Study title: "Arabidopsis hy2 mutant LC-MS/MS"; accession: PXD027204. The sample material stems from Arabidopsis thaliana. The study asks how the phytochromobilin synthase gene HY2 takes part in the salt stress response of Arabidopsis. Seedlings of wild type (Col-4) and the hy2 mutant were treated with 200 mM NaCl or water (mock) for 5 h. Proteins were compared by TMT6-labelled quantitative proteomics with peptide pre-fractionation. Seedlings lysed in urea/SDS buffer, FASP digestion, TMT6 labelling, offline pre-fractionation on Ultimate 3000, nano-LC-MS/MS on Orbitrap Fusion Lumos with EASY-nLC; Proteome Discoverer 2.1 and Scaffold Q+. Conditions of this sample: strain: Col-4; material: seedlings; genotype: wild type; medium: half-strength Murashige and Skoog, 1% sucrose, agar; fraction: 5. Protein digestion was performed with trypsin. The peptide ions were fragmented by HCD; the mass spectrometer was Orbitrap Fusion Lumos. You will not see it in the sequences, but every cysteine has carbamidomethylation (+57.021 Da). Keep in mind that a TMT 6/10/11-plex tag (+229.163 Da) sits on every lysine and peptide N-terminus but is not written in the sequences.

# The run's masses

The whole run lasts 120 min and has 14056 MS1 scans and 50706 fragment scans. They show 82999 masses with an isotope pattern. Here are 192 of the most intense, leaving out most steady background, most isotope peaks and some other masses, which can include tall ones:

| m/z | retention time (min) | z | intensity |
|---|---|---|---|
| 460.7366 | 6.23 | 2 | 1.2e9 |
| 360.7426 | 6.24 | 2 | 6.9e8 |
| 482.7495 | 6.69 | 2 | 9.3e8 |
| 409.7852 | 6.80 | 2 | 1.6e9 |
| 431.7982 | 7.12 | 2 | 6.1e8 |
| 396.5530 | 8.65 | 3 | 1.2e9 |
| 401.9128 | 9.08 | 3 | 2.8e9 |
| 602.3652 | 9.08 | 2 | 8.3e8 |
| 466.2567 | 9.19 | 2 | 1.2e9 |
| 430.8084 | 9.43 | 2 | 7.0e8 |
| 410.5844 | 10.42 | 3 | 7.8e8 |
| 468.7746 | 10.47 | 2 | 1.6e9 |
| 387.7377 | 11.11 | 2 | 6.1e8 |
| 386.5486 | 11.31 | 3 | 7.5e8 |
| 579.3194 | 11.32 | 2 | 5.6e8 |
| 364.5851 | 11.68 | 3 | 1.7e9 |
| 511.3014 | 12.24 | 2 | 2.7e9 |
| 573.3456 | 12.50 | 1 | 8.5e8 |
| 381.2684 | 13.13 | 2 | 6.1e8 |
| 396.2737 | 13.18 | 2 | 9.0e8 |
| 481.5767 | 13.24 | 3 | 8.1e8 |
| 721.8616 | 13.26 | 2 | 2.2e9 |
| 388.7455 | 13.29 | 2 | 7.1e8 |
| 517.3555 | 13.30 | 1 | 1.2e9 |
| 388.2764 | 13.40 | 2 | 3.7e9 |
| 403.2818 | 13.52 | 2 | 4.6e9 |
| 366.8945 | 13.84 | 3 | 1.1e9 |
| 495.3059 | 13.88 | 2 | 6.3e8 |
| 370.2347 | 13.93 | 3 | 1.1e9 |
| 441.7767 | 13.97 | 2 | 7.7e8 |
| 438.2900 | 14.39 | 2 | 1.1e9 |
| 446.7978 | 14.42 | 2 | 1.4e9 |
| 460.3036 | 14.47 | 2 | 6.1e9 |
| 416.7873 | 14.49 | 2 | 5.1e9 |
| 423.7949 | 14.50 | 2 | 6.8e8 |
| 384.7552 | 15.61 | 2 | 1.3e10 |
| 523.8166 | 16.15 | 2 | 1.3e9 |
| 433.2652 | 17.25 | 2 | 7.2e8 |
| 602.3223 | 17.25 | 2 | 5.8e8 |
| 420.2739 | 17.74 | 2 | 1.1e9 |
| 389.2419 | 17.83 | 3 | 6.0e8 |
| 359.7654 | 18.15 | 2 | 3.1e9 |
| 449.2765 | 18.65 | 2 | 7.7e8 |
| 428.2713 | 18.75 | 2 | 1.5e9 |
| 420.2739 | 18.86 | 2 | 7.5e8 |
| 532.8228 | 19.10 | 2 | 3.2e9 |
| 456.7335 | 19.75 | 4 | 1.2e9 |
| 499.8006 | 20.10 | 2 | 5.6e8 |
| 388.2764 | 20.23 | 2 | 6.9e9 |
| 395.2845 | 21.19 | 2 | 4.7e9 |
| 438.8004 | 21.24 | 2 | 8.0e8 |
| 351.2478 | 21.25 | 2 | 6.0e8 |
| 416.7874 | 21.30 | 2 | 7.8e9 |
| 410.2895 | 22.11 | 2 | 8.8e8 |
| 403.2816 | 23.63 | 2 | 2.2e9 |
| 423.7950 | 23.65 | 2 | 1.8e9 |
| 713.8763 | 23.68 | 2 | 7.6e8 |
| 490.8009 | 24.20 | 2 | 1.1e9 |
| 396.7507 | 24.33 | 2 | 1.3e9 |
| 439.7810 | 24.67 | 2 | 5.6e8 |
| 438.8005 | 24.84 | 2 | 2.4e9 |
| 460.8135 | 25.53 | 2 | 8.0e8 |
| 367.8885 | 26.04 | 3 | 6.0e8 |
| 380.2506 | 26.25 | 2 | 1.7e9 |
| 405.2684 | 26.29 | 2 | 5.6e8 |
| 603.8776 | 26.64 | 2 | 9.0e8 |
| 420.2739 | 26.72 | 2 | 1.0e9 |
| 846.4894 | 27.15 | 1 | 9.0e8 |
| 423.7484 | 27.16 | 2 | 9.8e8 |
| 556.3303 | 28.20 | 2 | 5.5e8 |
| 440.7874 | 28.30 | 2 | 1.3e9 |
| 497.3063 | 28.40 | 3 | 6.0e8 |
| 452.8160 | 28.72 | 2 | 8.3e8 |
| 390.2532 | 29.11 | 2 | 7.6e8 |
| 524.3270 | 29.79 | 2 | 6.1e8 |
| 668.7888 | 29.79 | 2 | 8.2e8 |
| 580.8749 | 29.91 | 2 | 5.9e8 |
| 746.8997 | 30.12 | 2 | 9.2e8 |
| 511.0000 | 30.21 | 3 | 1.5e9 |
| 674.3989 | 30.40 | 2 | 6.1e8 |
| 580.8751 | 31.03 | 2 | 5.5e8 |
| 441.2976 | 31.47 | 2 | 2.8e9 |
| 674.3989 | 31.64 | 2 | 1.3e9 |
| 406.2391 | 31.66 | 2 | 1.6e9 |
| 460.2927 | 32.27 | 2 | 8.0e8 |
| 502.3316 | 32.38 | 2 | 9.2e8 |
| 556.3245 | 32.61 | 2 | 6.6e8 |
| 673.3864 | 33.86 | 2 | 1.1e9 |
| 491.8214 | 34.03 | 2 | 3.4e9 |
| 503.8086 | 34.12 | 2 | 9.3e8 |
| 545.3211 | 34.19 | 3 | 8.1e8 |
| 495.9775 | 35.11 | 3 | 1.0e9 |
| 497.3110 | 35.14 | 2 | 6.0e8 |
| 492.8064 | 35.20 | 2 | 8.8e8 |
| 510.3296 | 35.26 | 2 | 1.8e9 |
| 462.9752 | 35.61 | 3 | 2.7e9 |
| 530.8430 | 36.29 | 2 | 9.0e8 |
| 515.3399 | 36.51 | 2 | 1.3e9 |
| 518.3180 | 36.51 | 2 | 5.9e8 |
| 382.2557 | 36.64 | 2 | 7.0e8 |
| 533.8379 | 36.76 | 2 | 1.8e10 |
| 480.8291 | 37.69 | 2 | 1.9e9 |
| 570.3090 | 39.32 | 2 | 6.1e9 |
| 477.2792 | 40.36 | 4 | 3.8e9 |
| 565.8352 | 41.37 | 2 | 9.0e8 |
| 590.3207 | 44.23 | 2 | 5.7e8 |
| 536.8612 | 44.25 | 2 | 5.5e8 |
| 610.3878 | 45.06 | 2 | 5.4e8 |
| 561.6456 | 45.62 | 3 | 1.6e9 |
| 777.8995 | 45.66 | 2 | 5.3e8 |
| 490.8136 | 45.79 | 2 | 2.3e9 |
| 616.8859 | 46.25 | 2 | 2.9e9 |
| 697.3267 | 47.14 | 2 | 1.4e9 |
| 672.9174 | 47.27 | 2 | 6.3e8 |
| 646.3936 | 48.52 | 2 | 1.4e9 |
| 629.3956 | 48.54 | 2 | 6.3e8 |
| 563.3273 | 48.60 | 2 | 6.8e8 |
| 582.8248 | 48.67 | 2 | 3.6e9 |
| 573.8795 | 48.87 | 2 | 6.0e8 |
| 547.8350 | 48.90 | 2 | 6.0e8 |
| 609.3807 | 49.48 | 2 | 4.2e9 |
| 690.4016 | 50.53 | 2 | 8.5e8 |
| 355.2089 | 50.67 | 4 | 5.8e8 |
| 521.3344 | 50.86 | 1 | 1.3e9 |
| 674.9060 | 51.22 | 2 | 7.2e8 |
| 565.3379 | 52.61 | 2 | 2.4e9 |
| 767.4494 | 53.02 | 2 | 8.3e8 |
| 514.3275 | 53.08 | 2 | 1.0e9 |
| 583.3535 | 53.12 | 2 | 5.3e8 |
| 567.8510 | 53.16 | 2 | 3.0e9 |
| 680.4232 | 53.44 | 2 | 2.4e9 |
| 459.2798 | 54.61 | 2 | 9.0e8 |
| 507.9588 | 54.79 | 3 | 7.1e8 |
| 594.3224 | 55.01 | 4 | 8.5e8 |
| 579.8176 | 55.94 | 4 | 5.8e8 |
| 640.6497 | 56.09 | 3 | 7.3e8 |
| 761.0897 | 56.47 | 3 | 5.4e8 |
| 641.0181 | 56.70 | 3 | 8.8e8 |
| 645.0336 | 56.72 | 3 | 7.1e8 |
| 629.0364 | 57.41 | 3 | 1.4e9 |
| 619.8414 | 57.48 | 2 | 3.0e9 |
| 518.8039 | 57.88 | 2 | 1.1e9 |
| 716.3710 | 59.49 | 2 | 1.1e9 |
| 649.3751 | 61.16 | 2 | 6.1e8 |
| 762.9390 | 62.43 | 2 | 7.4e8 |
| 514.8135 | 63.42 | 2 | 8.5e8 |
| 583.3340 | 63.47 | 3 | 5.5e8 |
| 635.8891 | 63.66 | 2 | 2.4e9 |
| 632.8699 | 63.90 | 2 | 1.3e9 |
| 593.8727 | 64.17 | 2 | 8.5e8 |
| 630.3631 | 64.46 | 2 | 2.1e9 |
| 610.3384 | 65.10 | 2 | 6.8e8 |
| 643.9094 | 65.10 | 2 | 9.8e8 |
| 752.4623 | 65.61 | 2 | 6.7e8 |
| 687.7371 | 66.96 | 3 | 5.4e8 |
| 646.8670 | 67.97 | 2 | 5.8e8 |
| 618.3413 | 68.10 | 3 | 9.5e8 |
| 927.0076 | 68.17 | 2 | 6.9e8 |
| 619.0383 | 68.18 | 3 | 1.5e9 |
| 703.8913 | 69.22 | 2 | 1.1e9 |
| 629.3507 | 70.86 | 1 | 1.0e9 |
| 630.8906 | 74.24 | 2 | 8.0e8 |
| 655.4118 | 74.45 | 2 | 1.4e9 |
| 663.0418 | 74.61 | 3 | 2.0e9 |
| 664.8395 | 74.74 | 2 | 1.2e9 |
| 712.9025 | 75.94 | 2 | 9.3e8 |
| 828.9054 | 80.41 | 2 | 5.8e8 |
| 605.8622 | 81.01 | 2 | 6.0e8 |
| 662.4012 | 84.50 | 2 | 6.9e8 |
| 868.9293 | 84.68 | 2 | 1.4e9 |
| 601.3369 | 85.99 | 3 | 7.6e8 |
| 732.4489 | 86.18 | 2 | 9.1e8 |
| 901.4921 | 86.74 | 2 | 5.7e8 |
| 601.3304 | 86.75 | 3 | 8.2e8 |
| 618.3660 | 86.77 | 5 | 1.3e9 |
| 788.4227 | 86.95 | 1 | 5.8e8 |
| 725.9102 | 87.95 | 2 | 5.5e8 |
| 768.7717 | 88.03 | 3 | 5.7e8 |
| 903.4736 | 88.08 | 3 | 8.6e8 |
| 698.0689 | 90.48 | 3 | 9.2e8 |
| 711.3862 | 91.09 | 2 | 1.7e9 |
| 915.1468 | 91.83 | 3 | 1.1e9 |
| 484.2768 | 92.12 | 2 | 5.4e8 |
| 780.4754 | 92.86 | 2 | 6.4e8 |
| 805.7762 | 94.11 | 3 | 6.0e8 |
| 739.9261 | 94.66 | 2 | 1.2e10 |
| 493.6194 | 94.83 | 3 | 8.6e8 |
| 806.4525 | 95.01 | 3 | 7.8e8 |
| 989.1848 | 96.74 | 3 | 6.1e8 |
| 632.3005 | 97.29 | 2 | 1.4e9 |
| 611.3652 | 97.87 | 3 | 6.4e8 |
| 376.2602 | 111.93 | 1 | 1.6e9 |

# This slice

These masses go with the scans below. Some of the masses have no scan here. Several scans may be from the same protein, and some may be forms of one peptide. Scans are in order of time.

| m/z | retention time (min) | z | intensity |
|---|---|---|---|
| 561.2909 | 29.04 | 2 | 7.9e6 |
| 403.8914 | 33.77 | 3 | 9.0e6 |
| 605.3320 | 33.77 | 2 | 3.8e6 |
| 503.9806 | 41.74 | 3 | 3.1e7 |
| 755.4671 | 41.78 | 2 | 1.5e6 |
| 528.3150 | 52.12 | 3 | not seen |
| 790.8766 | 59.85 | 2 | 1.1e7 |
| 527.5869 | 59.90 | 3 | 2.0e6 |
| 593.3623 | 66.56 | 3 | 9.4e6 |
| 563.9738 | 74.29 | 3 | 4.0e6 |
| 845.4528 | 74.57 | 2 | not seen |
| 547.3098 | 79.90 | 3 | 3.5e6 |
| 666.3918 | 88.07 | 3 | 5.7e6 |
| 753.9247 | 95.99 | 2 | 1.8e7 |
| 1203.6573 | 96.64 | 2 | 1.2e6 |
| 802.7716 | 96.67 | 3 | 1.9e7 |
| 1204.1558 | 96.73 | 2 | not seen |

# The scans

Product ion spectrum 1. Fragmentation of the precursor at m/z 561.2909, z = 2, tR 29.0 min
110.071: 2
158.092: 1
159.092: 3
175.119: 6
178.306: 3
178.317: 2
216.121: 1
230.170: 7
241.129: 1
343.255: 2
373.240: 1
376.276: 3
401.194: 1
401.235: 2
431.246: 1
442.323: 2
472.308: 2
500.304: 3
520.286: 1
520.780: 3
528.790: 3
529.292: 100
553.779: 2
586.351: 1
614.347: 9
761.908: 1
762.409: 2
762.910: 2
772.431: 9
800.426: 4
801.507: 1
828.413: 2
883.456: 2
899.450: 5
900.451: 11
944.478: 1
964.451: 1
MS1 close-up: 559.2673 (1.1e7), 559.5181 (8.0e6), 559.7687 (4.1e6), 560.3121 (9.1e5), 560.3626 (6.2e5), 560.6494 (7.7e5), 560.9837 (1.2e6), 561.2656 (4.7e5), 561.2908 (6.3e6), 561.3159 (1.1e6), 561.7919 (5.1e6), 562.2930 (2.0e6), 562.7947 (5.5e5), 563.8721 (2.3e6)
Identified fragments:
* 529.292 = prec-CH4SO 2+
* 614.347 = b4
* 772.431 = a5
* 230.170 = intact tag
* 175.119 = y1
* 800.426 = b5
* 159.092 = immonium W
* 500.304 = b3
* 472.308 = a3
* 401.235 = b2
* 158.092 = y1-NH3
* 586.351 = a4
* 373.240 = a2
Matches:
1) GNVNWM(+15.99)R 75%
Source protein: Glutamate synthase 1 [NADH], chloroplastic (GLT1, Q9LV03), if the peptide is right

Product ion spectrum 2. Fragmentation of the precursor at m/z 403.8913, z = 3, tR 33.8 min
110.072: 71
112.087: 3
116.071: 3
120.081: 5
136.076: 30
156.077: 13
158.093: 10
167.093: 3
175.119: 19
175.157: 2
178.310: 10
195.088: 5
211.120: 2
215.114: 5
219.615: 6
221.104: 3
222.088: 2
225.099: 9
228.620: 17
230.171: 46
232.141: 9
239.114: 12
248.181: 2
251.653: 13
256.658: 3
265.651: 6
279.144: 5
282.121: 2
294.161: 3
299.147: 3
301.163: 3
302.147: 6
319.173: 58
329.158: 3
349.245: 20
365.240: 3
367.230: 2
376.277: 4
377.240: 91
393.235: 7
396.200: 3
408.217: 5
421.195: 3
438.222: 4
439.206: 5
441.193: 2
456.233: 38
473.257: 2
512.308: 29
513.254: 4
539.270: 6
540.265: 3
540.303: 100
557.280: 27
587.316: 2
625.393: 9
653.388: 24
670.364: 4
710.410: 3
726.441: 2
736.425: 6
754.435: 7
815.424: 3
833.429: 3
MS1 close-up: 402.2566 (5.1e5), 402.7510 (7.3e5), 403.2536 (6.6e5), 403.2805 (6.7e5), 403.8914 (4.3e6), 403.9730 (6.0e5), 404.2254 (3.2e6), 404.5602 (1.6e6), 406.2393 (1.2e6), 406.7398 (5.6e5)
Identified fragments:
* 540.303 = b2
* 377.240 = b1
* 110.072 = immonium H
* 319.173 = y3
* 230.171 = intact tag
* 456.233 = y4
* 136.076 = immonium Y
* 512.308 = a2
* 557.280 = y5
* 653.388 = b3
* 349.245 = a1
* 175.119 = y1
* 228.620 = y4 2+
* 239.114 = internal TH
* 158.093 = y1-NH3
* 625.393 = a3
* 232.141 = y2
* 225.099 = internal HS
* 754.435 = b4
* 736.425 = b4-H2O
* 219.615 = y4-H2O 2+
* 302.147 = y3-NH3
* 539.270 = y5-H2O
* 120.081 = immonium F
* 408.217 = y7-H2O 2+
* 439.206 = y4-NH3
* 215.114 = y2-NH3
* 279.144 = y5 2+
* 670.364 = y6
* 438.222 = y4-H2O
* 112.087 = immonium R-NH3
* 833.429 = y7
* 301.163 = y3-H2O
* 815.424 = y7-H2O
* 221.104 = internal TH-H2O
* 282.121 = internal HSG
* 211.120 = internal TH-CO
* 726.441 = a4
Matches:
1) FYITHSGR 99%
Source protein: Glutamate synthase 1 [NADH], chloroplastic (GLT1, Q9LV03)

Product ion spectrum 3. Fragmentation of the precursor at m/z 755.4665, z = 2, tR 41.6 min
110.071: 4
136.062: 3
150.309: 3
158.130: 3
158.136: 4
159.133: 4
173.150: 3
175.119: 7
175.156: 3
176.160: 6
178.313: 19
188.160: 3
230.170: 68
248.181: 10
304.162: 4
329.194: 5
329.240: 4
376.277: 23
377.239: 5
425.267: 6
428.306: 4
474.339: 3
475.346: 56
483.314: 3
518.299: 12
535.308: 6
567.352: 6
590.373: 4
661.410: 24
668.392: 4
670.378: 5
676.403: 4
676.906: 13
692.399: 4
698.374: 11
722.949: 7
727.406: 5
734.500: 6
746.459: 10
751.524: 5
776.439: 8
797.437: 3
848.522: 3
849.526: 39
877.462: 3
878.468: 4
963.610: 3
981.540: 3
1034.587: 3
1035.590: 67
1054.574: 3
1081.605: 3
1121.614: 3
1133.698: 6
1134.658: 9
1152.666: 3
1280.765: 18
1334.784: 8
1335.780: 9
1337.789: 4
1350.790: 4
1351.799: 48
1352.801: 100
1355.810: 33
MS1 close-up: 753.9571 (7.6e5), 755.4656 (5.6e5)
Identified fragments:
* 230.170 = intact tag
* 1035.590 = b5
* 475.346 = y2
* 849.526 = b3
* 661.410 = y4
* 376.277 = y1
* 518.299 = b5 2+
* 746.459 = prec-H2O 2+
* 1134.658 = b6
* 776.439 = y5
* 734.500 = b2
* 567.352 = y6 2+
* 1133.698 = y6
* 377.239 = b1
* 590.373 = y3
Matches:
1) FKDADVK 99%
Source protein: Glutamate synthase 1 [NADH], chloroplastic (GLT1, Q9LV03)

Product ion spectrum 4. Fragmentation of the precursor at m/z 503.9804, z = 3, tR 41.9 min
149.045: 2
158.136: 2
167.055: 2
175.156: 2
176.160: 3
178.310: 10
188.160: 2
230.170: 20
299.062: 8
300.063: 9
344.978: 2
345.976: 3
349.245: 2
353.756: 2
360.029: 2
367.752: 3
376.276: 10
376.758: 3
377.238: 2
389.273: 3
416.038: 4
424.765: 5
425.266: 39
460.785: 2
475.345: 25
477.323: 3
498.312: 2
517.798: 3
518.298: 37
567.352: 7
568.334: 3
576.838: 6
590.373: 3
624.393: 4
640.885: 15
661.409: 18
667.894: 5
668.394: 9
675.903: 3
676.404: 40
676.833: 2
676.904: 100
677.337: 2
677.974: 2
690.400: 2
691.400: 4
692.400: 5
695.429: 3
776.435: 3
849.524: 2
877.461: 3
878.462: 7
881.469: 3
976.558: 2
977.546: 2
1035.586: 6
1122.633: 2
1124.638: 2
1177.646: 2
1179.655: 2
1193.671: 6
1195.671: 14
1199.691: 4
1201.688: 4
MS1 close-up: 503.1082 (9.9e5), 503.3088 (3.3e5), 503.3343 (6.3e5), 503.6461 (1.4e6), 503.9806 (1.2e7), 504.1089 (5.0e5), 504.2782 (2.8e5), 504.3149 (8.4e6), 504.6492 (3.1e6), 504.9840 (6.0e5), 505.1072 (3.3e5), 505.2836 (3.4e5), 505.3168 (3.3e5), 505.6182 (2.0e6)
Same neutral mass as scan 3, in a different charge state and at about the same time. Recurring here: scan 3's b5, b5 2+, y1, y2, y3, y4, y5 and y6 2+.
Identified fragments:
* 425.266 = b3 2+
* 518.298 = b5 2+
* 475.345 = y2
* 230.170 = intact tag
* 661.409 = y4
* 376.276 = y1
* 567.352 = y6 2+
* 1035.586 = b5
* 590.373 = y3
* 776.435 = y5
* 367.752 = b2 2+
* 349.245 = a1
* 377.238 = b1
* 849.524 = b3
* 460.785 = b4 2+
Matches:
1) FKDADVK 99%
Source protein: Glutamate synthase 1 [NADH], chloroplastic (GLT1, Q9LV03)

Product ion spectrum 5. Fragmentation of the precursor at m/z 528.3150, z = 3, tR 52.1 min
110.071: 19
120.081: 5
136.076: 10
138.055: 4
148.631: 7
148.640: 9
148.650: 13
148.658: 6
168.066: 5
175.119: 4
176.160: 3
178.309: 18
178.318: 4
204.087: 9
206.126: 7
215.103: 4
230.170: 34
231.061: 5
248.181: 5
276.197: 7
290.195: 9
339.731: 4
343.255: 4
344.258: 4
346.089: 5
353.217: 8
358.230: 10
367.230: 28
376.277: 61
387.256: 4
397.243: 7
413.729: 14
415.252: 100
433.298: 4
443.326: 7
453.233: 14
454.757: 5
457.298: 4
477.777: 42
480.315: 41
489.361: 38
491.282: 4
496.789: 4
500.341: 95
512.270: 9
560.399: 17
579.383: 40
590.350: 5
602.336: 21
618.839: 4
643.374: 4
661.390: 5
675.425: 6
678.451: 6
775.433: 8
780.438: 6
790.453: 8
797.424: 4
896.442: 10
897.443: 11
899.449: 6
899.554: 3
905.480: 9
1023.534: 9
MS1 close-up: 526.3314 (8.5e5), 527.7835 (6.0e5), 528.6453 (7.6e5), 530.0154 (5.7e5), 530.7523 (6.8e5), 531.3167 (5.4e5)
Identified fragments:
* 376.277 = y1
* 480.315 = b2
* 579.383 = b3
* 489.361 = y2
* 230.170 = intact tag
* 367.230 = b1
* 110.071 = immonium H
* 560.399 = y3
* 512.270 = b7 2+
* 290.195 = b3 2+
* 1023.534 = b7
* 905.480 = y6
* 790.453 = y5
* 397.243 = b5 2+
* 675.425 = y4
* 678.451 = b4
* 346.089 = internal DDD
* 454.757 = b6 2+
* 339.731 = b4 2+
Matches:
1) HIVVDDDALK 99%
Source protein: Glutamate synthase 1 [NADH], chloroplastic (GLT1, Q9LV03)

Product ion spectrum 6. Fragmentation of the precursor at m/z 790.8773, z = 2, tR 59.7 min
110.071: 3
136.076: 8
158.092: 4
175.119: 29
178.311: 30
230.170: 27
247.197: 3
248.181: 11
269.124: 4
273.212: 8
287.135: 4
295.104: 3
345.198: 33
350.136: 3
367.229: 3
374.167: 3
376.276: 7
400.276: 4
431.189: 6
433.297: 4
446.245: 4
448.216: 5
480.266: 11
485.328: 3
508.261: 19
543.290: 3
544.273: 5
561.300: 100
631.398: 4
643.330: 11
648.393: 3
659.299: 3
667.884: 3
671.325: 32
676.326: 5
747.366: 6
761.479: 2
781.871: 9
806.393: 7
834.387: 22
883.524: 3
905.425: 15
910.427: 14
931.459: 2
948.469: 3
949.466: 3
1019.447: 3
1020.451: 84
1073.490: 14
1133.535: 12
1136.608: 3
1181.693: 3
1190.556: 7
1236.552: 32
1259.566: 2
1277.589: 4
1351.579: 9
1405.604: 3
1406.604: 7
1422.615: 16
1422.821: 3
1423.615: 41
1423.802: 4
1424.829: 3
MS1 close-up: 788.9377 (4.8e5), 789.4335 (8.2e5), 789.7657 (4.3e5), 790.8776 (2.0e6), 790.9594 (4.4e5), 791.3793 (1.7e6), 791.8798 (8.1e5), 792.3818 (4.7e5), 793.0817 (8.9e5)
Identified fragments:
* 561.300 = y5
* 1020.451 = b6
* 345.198 = b1
* 671.325 = b3
* 1236.552 = y10
* 175.119 = y1
* 230.170 = intact tag
* 834.387 = b4
* 508.261 = b2
* 905.425 = b5
* 910.427 = y8
* 1073.490 = y9
* 1133.535 = b7
* 480.266 = a2
* 643.330 = a3
* 781.871 = prec-H2O 2+
* 136.076 = immonium Y
* 1190.556 = b8
* 806.393 = a4
* 747.366 = y7
* 431.189 = y4-NH3
* 448.216 = y4
* 676.326 = y6
* 544.273 = y5-NH3
* 1277.589 = b9
* 158.092 = y1-NH3
* 287.135 = y2-NH3
* 374.167 = y3-NH3
* 350.136 = internal YAD
* 659.299 = y6-NH3
* 543.290 = y5-H2O
Matches:
1) DYYYADLGSER 99%
Source protein: Glutamate synthase 1 [NADH], chloroplastic (GLT1, Q9LV03)

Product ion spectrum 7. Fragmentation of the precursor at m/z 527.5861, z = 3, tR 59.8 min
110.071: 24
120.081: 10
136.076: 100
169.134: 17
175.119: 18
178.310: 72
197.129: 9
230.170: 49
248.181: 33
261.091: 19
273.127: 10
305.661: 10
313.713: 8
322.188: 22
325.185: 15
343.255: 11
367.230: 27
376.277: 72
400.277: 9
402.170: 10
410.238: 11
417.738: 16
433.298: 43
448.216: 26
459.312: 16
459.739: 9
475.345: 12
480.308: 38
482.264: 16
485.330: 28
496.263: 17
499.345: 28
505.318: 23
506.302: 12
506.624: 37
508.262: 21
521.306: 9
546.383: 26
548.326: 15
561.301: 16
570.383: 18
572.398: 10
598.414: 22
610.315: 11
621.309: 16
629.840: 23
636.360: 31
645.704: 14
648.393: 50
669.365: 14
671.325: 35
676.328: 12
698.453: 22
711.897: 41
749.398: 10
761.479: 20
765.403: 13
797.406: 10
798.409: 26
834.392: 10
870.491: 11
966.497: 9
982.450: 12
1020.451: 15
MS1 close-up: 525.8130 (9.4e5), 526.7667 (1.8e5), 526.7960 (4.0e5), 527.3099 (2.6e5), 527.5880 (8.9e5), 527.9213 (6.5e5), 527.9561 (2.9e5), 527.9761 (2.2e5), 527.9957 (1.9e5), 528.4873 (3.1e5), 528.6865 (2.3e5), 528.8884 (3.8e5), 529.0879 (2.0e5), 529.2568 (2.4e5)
The same neutral mass as scan 6, at another charge and at about the same time. Recurring here: that scan's b2, b3, b4, b6, y1, y4, y5 and y6.
Identified fragments:
* 136.076 = immonium Y
* 230.170 = intact tag
* 671.325 = b3
* 448.216 = y4
* 508.262 = b2
* 175.119 = y1
* 561.301 = y5
* 1020.451 = b6
* 676.328 = y6
* 834.392 = b4
Matches:
1) DYYYADLGSER 99%
Source protein: Glutamate synthase 1 [NADH], chloroplastic (GLT1, Q9LV03)

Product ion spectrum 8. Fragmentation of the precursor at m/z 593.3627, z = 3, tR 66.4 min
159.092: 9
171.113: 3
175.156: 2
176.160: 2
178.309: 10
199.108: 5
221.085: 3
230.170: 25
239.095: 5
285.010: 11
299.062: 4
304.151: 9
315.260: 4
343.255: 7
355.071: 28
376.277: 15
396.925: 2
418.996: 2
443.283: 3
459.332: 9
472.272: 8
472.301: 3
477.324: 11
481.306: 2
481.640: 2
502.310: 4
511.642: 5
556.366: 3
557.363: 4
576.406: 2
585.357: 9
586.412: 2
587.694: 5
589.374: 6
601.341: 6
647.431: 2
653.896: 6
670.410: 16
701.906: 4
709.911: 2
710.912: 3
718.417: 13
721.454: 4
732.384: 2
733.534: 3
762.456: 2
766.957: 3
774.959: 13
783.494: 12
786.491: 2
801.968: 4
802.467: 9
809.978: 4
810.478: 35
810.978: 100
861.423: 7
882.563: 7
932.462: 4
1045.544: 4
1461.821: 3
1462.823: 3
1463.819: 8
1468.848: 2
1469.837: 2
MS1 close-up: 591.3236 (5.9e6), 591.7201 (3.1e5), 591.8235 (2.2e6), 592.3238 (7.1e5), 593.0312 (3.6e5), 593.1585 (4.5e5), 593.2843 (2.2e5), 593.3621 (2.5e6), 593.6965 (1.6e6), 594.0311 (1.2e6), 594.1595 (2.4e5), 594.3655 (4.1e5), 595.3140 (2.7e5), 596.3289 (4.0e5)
Identified fragments:
* 230.170 = intact tag
* 376.277 = y1
* 718.417 = y8 2+
* 459.332 = y4 2+
* 861.423 = b5
* 343.255 = b1
* 589.374 = y6 2+
* 601.341 = b3
* 653.896 = y7 2+
* 932.462 = b6
* 1045.544 = b7
* 315.260 = a1
* 701.906 = b8 2+
* 472.301 = b2
* 733.534 = y2
* 732.384 = b4
Matches:
1) IEEMEAIKK 99%
Source protein: Glutamate synthase 1 [NADH], chloroplastic (GLT1, Q9LV03)

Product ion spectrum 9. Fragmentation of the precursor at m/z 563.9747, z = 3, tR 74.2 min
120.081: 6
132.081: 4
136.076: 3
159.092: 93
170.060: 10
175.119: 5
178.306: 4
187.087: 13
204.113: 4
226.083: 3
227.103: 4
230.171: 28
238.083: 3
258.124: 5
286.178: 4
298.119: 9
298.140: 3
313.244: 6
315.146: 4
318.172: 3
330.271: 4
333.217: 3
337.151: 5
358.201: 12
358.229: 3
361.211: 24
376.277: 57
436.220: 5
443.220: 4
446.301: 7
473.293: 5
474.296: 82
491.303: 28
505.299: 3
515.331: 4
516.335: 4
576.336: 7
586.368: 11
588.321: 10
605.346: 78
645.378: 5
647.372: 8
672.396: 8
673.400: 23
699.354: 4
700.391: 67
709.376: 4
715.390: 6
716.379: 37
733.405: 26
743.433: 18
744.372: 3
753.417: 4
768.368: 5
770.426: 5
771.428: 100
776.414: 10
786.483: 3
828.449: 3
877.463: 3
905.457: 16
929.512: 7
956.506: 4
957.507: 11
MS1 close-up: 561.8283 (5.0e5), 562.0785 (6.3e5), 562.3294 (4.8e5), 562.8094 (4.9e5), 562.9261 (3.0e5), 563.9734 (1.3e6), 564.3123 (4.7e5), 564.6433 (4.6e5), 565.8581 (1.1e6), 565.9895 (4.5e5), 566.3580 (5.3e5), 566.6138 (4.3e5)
Identified fragments:
* 771.428 = b5
* 159.092 = immonium W
* 474.296 = b2
* 605.346 = y3
* 700.391 = b4
* 376.277 = y1
* 716.379 = y4-NH3
* 230.171 = intact tag
* 491.303 = y2
* 733.405 = y4
* 361.211 = b1
* 743.433 = a5
* 358.201 = y4-H2O 2+
* 957.507 = b6
* 588.321 = y3-NH3
* 672.396 = a4
* 446.301 = a2
* 929.512 = a6
* 715.390 = y4-H2O
* 473.293 = y2-H2O
* 258.124 = internal AW
* 227.103 = internal PE
* 315.146 = internal WQ
* 753.417 = b5-H2O
* 298.140 = internal PEA
* 333.217 = a1
Matches:
1) MIPEAWQNDK 99%
Source protein: Glutamate synthase 1 [NADH], chloroplastic (GLT1, Q9LV03)

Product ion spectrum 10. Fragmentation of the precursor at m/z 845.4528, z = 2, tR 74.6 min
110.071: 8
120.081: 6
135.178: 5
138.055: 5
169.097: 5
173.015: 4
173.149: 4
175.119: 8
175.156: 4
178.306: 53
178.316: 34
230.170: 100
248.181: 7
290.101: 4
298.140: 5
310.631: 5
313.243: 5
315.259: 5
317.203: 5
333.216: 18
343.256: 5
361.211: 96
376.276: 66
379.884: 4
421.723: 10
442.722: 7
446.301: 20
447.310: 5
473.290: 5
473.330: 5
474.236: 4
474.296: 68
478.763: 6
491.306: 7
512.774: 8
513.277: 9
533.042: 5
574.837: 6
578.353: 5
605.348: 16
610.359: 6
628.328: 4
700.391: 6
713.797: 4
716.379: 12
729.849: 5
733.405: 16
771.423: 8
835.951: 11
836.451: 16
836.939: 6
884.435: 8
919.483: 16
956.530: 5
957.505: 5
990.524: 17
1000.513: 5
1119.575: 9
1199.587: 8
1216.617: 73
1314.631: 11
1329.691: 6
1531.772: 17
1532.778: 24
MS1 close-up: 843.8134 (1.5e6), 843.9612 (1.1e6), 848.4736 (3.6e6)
The same neutral mass as scan 9, in a different charge state and at about the same time. The peaks in common include that scan's b2, b4, b5, b6, y1, y2, y3 and y4.
Identified fragments:
* 230.170 = intact tag
* 361.211 = b1
* 1216.617 = y8
* 474.296 = b2
* 376.276 = y1
* 446.301 = a2
* 333.216 = a1
* 990.524 = y6
* 605.348 = y3
* 836.451 = prec-H2O 2+
* 733.405 = y4
* 919.483 = y5
* 716.379 = y4-NH3
* 1314.631 = b9
* 1119.575 = y7
* 771.423 = b5
* 491.306 = y2
* 700.391 = b4
* 836.939 = prec-NH3 2+
* 1329.691 = y9
* 298.140 = internal PEA
* 957.505 = b6
* 473.290 = y2-H2O
Matches:
1) MIPEAWQNDK 99%
Source protein: Glutamate synthase 1 [NADH], chloroplastic (GLT1, Q9LV03)

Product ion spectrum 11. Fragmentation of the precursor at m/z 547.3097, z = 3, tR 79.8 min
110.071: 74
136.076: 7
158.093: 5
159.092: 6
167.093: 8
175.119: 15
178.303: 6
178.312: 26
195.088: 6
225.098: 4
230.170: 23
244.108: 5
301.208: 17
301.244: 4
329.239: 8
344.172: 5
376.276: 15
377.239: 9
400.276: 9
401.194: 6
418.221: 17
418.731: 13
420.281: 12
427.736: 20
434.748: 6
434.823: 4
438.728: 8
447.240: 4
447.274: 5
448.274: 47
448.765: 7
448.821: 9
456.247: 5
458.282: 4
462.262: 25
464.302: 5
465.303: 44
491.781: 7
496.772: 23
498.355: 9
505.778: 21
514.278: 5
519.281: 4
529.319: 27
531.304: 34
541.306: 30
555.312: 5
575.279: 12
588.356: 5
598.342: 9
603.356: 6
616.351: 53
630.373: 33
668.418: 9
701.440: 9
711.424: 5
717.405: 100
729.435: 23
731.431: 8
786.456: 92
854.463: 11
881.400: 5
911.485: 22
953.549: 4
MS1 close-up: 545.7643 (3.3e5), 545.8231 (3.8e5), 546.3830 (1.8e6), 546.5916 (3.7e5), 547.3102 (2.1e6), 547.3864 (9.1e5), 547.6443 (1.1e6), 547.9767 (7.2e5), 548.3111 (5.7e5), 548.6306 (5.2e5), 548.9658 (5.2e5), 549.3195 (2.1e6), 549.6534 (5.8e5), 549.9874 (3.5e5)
Identified fragments:
* 717.405 = y6
* 786.456 = b6
* 110.071 = immonium H
* 616.351 = b4
* 531.304 = y4
* 630.373 = y5
* 541.306 = prec-H2O 3+
* 529.319 = b3
* 462.262 = b7 2+
* 496.772 = b8-H2O 2+
* 729.435 = b5
* 230.170 = intact tag
* 911.485 = y8
* 505.778 = b8 2+
* 427.736 = y7 2+
* 418.221 = y3
* 175.119 = y1
* 418.731 = y7-H2O 2+
* 854.463 = y7
* 400.276 = b2
* 598.342 = b4-H2O
* 701.440 = a5
* 329.239 = b1
* 167.093 = internal GH-CO
* 195.088 = internal GH
* 401.194 = y3-NH3
* 159.092 = immonium W
* 588.356 = a4
* 514.278 = y4-NH3
* 456.247 = y8 2+
* 711.424 = b5-H2O
* 158.093 = y1-NH3
* 344.172 = y2-NH3
* 555.312 = b9 2+
* 244.108 = internal GW
* 301.244 = a1
* 447.240 = y8-H2O 2+
* 225.098 = internal HS
Matches:
1) VAESLGHSVLGWR 99%
Source protein: Glutamate synthase 1 [NADH], chloroplastic (GLT1, Q9LV03)

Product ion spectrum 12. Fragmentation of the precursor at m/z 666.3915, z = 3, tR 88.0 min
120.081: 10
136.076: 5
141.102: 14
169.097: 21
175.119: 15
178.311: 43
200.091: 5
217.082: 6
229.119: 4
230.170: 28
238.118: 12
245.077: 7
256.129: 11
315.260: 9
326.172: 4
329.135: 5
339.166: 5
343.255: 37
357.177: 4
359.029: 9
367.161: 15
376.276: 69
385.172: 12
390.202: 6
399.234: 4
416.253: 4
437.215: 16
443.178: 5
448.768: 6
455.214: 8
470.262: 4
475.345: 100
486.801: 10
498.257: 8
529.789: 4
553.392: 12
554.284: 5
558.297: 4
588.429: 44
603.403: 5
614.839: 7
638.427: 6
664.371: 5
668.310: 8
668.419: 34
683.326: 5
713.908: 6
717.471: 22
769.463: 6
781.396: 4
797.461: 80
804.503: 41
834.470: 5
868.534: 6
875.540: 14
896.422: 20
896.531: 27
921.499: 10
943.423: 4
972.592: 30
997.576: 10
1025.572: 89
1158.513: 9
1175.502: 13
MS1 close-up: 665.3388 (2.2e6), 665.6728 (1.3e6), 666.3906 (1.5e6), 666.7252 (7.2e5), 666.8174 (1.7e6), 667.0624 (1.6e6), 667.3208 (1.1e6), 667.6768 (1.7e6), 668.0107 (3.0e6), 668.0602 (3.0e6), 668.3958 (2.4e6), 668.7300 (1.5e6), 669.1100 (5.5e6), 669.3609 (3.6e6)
Identified fragments:
* 475.345 = y2
* 1025.572 = b7
* 797.461 = b5
* 376.276 = y1
* 588.429 = y3
* 804.503 = y5
* 343.255 = b1
* 668.419 = b4
* 972.592 = y7
* 230.170 = intact tag
* 896.531 = b6
* 717.471 = y4
* 169.097 = internal PA
* 875.540 = y6
* 141.102 = internal PA-CO
* 238.118 = internal PAS-H2O
* 385.172 = internal EPAS
* 553.392 = b3
* 256.129 = internal PAS
* 997.576 = a7
* 486.801 = y7 2+
* 315.260 = a1
* 455.214 = internal PLDE
* 498.257 = internal PASEI
* 245.077 = internal DE
* 868.534 = a6
* 769.463 = a5
* 217.082 = internal SE
* 554.284 = internal PLDEV
* 683.326 = internal PLDEVE
* 326.172 = internal PLD
* 229.119 = internal LD
Matches:
1) IPLDEVEPASEIVK 99%
Source protein: Glutamate synthase 1 [NADH], chloroplastic (GLT1, Q9LV03)

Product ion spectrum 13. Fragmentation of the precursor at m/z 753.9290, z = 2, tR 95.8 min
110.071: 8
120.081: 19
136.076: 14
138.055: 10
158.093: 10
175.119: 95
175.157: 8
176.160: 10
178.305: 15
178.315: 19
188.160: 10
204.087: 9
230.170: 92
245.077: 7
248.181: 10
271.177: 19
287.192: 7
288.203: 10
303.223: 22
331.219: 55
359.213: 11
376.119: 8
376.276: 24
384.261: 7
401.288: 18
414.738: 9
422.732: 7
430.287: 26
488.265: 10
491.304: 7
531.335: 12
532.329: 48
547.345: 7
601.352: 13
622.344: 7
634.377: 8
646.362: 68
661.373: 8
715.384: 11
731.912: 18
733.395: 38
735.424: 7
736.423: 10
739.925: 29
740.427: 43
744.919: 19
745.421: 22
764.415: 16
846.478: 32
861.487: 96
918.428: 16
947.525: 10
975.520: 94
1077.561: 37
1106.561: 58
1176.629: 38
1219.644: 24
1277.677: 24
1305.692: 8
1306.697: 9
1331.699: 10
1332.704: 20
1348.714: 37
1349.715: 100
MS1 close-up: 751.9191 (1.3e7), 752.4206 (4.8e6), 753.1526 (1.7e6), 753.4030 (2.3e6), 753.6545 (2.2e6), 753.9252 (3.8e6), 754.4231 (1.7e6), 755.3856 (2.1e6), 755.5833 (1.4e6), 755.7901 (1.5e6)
Identified fragments:
* 861.487 = y7
* 175.119 = y1
* 975.520 = b7
* 230.170 = intact tag
* 646.362 = b4
* 1106.561 = b8
* 331.219 = b1
* 532.329 = y4
* 733.395 = b5
* 1176.629 = y10
* 1077.561 = y9
* 846.478 = b6
* 430.287 = b2
* 1219.644 = b9
* 303.223 = a1
* 745.421 = prec-H2O 2+ isotope
* 744.919 = prec-H2O 2+
* 271.177 = y2-NH3
* 401.288 = y3
* 531.335 = b3
* 715.384 = b5-H2O
* 947.525 = a7
* 158.093 = y1-NH3
* 288.203 = y2
* 661.373 = y5
* 422.732 = y7-NH3 2+
* 384.261 = y3-NH3
Matches:
1) TVTDSLEMLIR 90%
Source protein: Glutamate synthase 1 [NADH], chloroplastic (GLT1, Q9LV03)

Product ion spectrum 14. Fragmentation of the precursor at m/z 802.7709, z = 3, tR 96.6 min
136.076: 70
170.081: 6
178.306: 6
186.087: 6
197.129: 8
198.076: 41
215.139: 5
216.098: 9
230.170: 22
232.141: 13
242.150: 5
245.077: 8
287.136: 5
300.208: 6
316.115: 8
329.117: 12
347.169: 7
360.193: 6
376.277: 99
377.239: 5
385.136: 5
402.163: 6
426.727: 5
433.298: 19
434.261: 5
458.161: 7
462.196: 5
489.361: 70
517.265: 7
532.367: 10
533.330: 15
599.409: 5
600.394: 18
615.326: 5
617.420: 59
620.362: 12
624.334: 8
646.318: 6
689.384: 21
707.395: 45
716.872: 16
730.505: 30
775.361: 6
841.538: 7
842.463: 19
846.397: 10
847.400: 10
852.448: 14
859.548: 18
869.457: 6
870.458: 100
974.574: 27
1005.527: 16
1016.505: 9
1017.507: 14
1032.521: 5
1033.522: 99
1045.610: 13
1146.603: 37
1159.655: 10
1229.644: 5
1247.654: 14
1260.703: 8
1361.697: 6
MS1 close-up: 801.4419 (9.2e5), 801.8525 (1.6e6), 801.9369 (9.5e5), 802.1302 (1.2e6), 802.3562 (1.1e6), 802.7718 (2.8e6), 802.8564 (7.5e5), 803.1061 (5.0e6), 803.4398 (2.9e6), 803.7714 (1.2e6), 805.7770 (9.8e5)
Identified fragments:
* 870.458 = b6
* 376.277 = y1
* 1033.522 = b7
* 489.361 = y2
* 136.076 = immonium Y
* 617.420 = y3
* 707.395 = b5
* 1146.603 = b8
* 730.505 = y4
* 974.574 = y6
* 230.170 = intact tag
* 689.384 = b5-H2O
* 842.463 = a6
* 859.548 = y5
* 600.394 = y3-NH3
* 1005.527 = a7
* 533.330 = b3
* 852.448 = b6-H2O
* 1247.654 = b9
* 1045.610 = y7
* 620.362 = b4
* 1159.655 = y8
* 216.098 = internal TN
* 316.115 = internal ADE
* 245.077 = internal DE
* 1260.703 = y9
* 197.129 = internal LT-H2O
* 841.538 = y5-H2O
* 186.087 = internal NA
* 1361.697 = b10
* 402.163 = internal TNAD
* 215.139 = internal LT
* 287.136 = internal TNA
* 599.409 = y3-H2O
* 377.239 = b1
* 434.261 = b2
* 242.150 = internal LQ
* 1229.644 = b9-H2O
Matches:
1) FGVSSYYLTNADELQIK 99%
Source protein: Glutamate synthase 1 [NADH], chloroplastic (GLT1, Q9LV03)

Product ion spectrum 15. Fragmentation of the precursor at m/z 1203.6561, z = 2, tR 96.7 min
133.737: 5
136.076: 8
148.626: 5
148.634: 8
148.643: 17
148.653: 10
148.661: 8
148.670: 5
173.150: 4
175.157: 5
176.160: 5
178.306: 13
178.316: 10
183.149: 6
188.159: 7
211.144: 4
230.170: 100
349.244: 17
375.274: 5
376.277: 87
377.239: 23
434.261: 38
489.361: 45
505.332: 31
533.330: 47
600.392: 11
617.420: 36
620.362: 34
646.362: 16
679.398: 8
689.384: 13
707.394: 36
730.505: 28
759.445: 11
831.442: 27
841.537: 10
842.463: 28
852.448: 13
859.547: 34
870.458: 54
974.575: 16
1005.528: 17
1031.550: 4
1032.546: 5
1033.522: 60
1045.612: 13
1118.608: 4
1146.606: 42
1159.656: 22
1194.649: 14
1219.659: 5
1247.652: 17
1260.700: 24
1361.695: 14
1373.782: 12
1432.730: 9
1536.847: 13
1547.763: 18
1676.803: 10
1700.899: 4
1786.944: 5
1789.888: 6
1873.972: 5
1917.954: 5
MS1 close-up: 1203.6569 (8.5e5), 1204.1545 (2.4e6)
The same neutral mass as scan 14, at another charge and at about the same time. Recurring here: scan 14's y2, y3, y4, y5, y6, y7, y8 and y9.
Identified fragments:
* 230.170 = intact tag
* 376.277 = y1
* 1033.522 = b7
* 870.458 = b6
* 533.330 = b3
* 489.361 = y2
* 1146.606 = b8
* 434.261 = b2
* 617.420 = y3
* 707.394 = b5
* 859.547 = y5
* 620.362 = b4
* 505.332 = a3
* 730.505 = y4
* 842.463 = a6
* 1260.700 = y9
* 377.239 = b1
* 1159.656 = y8
* 1547.763 = b12
* 1247.652 = b9
* 349.244 = a1
* 1005.528 = a7
* 974.575 = y6
* 1361.695 = b10
* 1194.649 = prec-H2O 2+
* 689.384 = b5-H2O
* 852.448 = b6-H2O
* 1045.612 = y7
* 1536.847 = y11
* 1373.782 = y10
* 600.392 = y3-NH3
* 841.537 = y5-H2O
* 1676.803 = b13
* 1432.730 = b11
* 136.076 = immonium Y
* 679.398 = a5
* 1789.888 = b14
* 1786.944 = y13
* 1873.972 = y14
* 1219.659 = a9
* 1917.954 = b15
* 1118.608 = a8
Matches:
1) FGVSSYYLTNADELQIK 99%
Source protein: Glutamate synthase 1 [NADH], chloroplastic (GLT1, Q9LV03)

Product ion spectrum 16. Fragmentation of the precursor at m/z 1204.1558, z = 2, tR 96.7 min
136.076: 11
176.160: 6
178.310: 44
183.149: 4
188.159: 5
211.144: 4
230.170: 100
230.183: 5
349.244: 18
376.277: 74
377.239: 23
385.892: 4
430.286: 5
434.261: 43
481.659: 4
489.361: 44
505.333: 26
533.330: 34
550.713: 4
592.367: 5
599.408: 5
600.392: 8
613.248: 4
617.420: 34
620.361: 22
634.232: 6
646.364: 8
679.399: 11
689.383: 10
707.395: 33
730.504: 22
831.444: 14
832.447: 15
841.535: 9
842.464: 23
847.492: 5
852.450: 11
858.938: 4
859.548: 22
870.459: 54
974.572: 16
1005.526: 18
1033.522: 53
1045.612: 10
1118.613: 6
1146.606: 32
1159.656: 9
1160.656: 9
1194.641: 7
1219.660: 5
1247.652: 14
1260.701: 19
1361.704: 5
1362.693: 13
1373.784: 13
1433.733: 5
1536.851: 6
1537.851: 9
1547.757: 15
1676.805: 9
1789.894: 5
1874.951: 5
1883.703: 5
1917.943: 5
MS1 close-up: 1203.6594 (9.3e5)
Identified fragments:
* 230.170 = intact tag
* 376.277 = y1
* 870.459 = b6
* 1033.522 = b7
* 489.361 = y2
* 434.261 = b2
* 533.330 = b3
* 617.420 = y3
* 707.395 = b5
* 1146.606 = b8
* 505.333 = a3
* 842.464 = a6
* 377.239 = b1
* 859.548 = y5
* 730.504 = y4
* 620.361 = b4
* 1260.701 = y9
* 1005.526 = a7
* 349.244 = a1
* 974.572 = y6
* 1547.757 = b12
* 1247.652 = b9
* 1373.784 = y10
* 136.076 = immonium Y
* 852.450 = b6-H2O
* 679.399 = a5
* 1045.612 = y7
* 689.383 = b5-H2O
* 1160.656 = y8 isotope
* 1676.805 = b13
* 841.535 = y5-H2O
* 1537.851 = y11 isotope
* 1159.656 = y8
* 600.392 = y3-NH3
* 1194.641 = prec-H2O 2+
* 1536.851 = y11
* 1118.613 = a8
* 1789.894 = b14
* 1361.704 = b10
* 592.367 = a4
* 599.408 = y3-H2O
* 1917.943 = b15
* 1219.660 = a9
Matches:
1) FGVSSYYLTNADELQIK as its M+1 isotope 99%
Source protein: Glutamate synthase 1 [NADH], chloroplastic (GLT1, Q9LV03)

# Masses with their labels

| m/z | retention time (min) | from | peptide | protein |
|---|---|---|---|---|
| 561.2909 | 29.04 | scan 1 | GNVNWM(+15.99)R (uncertain) | GLT1, if the peptide is right |
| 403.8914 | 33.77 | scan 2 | FYITHSGR | GLT1 |
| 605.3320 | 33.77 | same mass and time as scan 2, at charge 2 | FYITHSGR | GLT1 |
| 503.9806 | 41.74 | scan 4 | FKDADVK | GLT1 |
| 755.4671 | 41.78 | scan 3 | FKDADVK | GLT1 |
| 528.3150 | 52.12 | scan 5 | HIVVDDDALK | GLT1 |
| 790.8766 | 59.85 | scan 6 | DYYYADLGSER | GLT1 |
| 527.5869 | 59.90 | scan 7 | DYYYADLGSER | GLT1 |
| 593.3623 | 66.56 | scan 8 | IEEMEAIKK | GLT1 |
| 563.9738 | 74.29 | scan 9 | MIPEAWQNDK | GLT1 |
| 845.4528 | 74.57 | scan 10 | MIPEAWQNDK | GLT1 |
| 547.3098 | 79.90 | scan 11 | VAESLGHSVLGWR | GLT1 |
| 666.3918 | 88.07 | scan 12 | IPLDEVEPASEIVK | GLT1 |
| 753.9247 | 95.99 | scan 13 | TVTDSLEMLIR | GLT1 |
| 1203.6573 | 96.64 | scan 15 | FGVSSYYLTNADELQIK | GLT1 |
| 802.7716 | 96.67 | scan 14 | FGVSSYYLTNADELQIK | GLT1 |
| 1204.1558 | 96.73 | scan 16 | FGVSSYYLTNADELQIK as its M+1 isotope | GLT1 |

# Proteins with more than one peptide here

- Scans 2, 3, 4, 5, 6, 7, 8, 9, 10, 11, 12, 13, 14, 15 and 16: 10 peptides of Glutamate synthase 1 [NADH], chloroplastic (GLT1, Q9LV03). These scans cover residues 133-143, 212-224, 311-321, 423-432, 480-487, 523-532, 695-703, 991-1011 and 1077-1093 of its 2208 residues. Scan 1 may belong here too.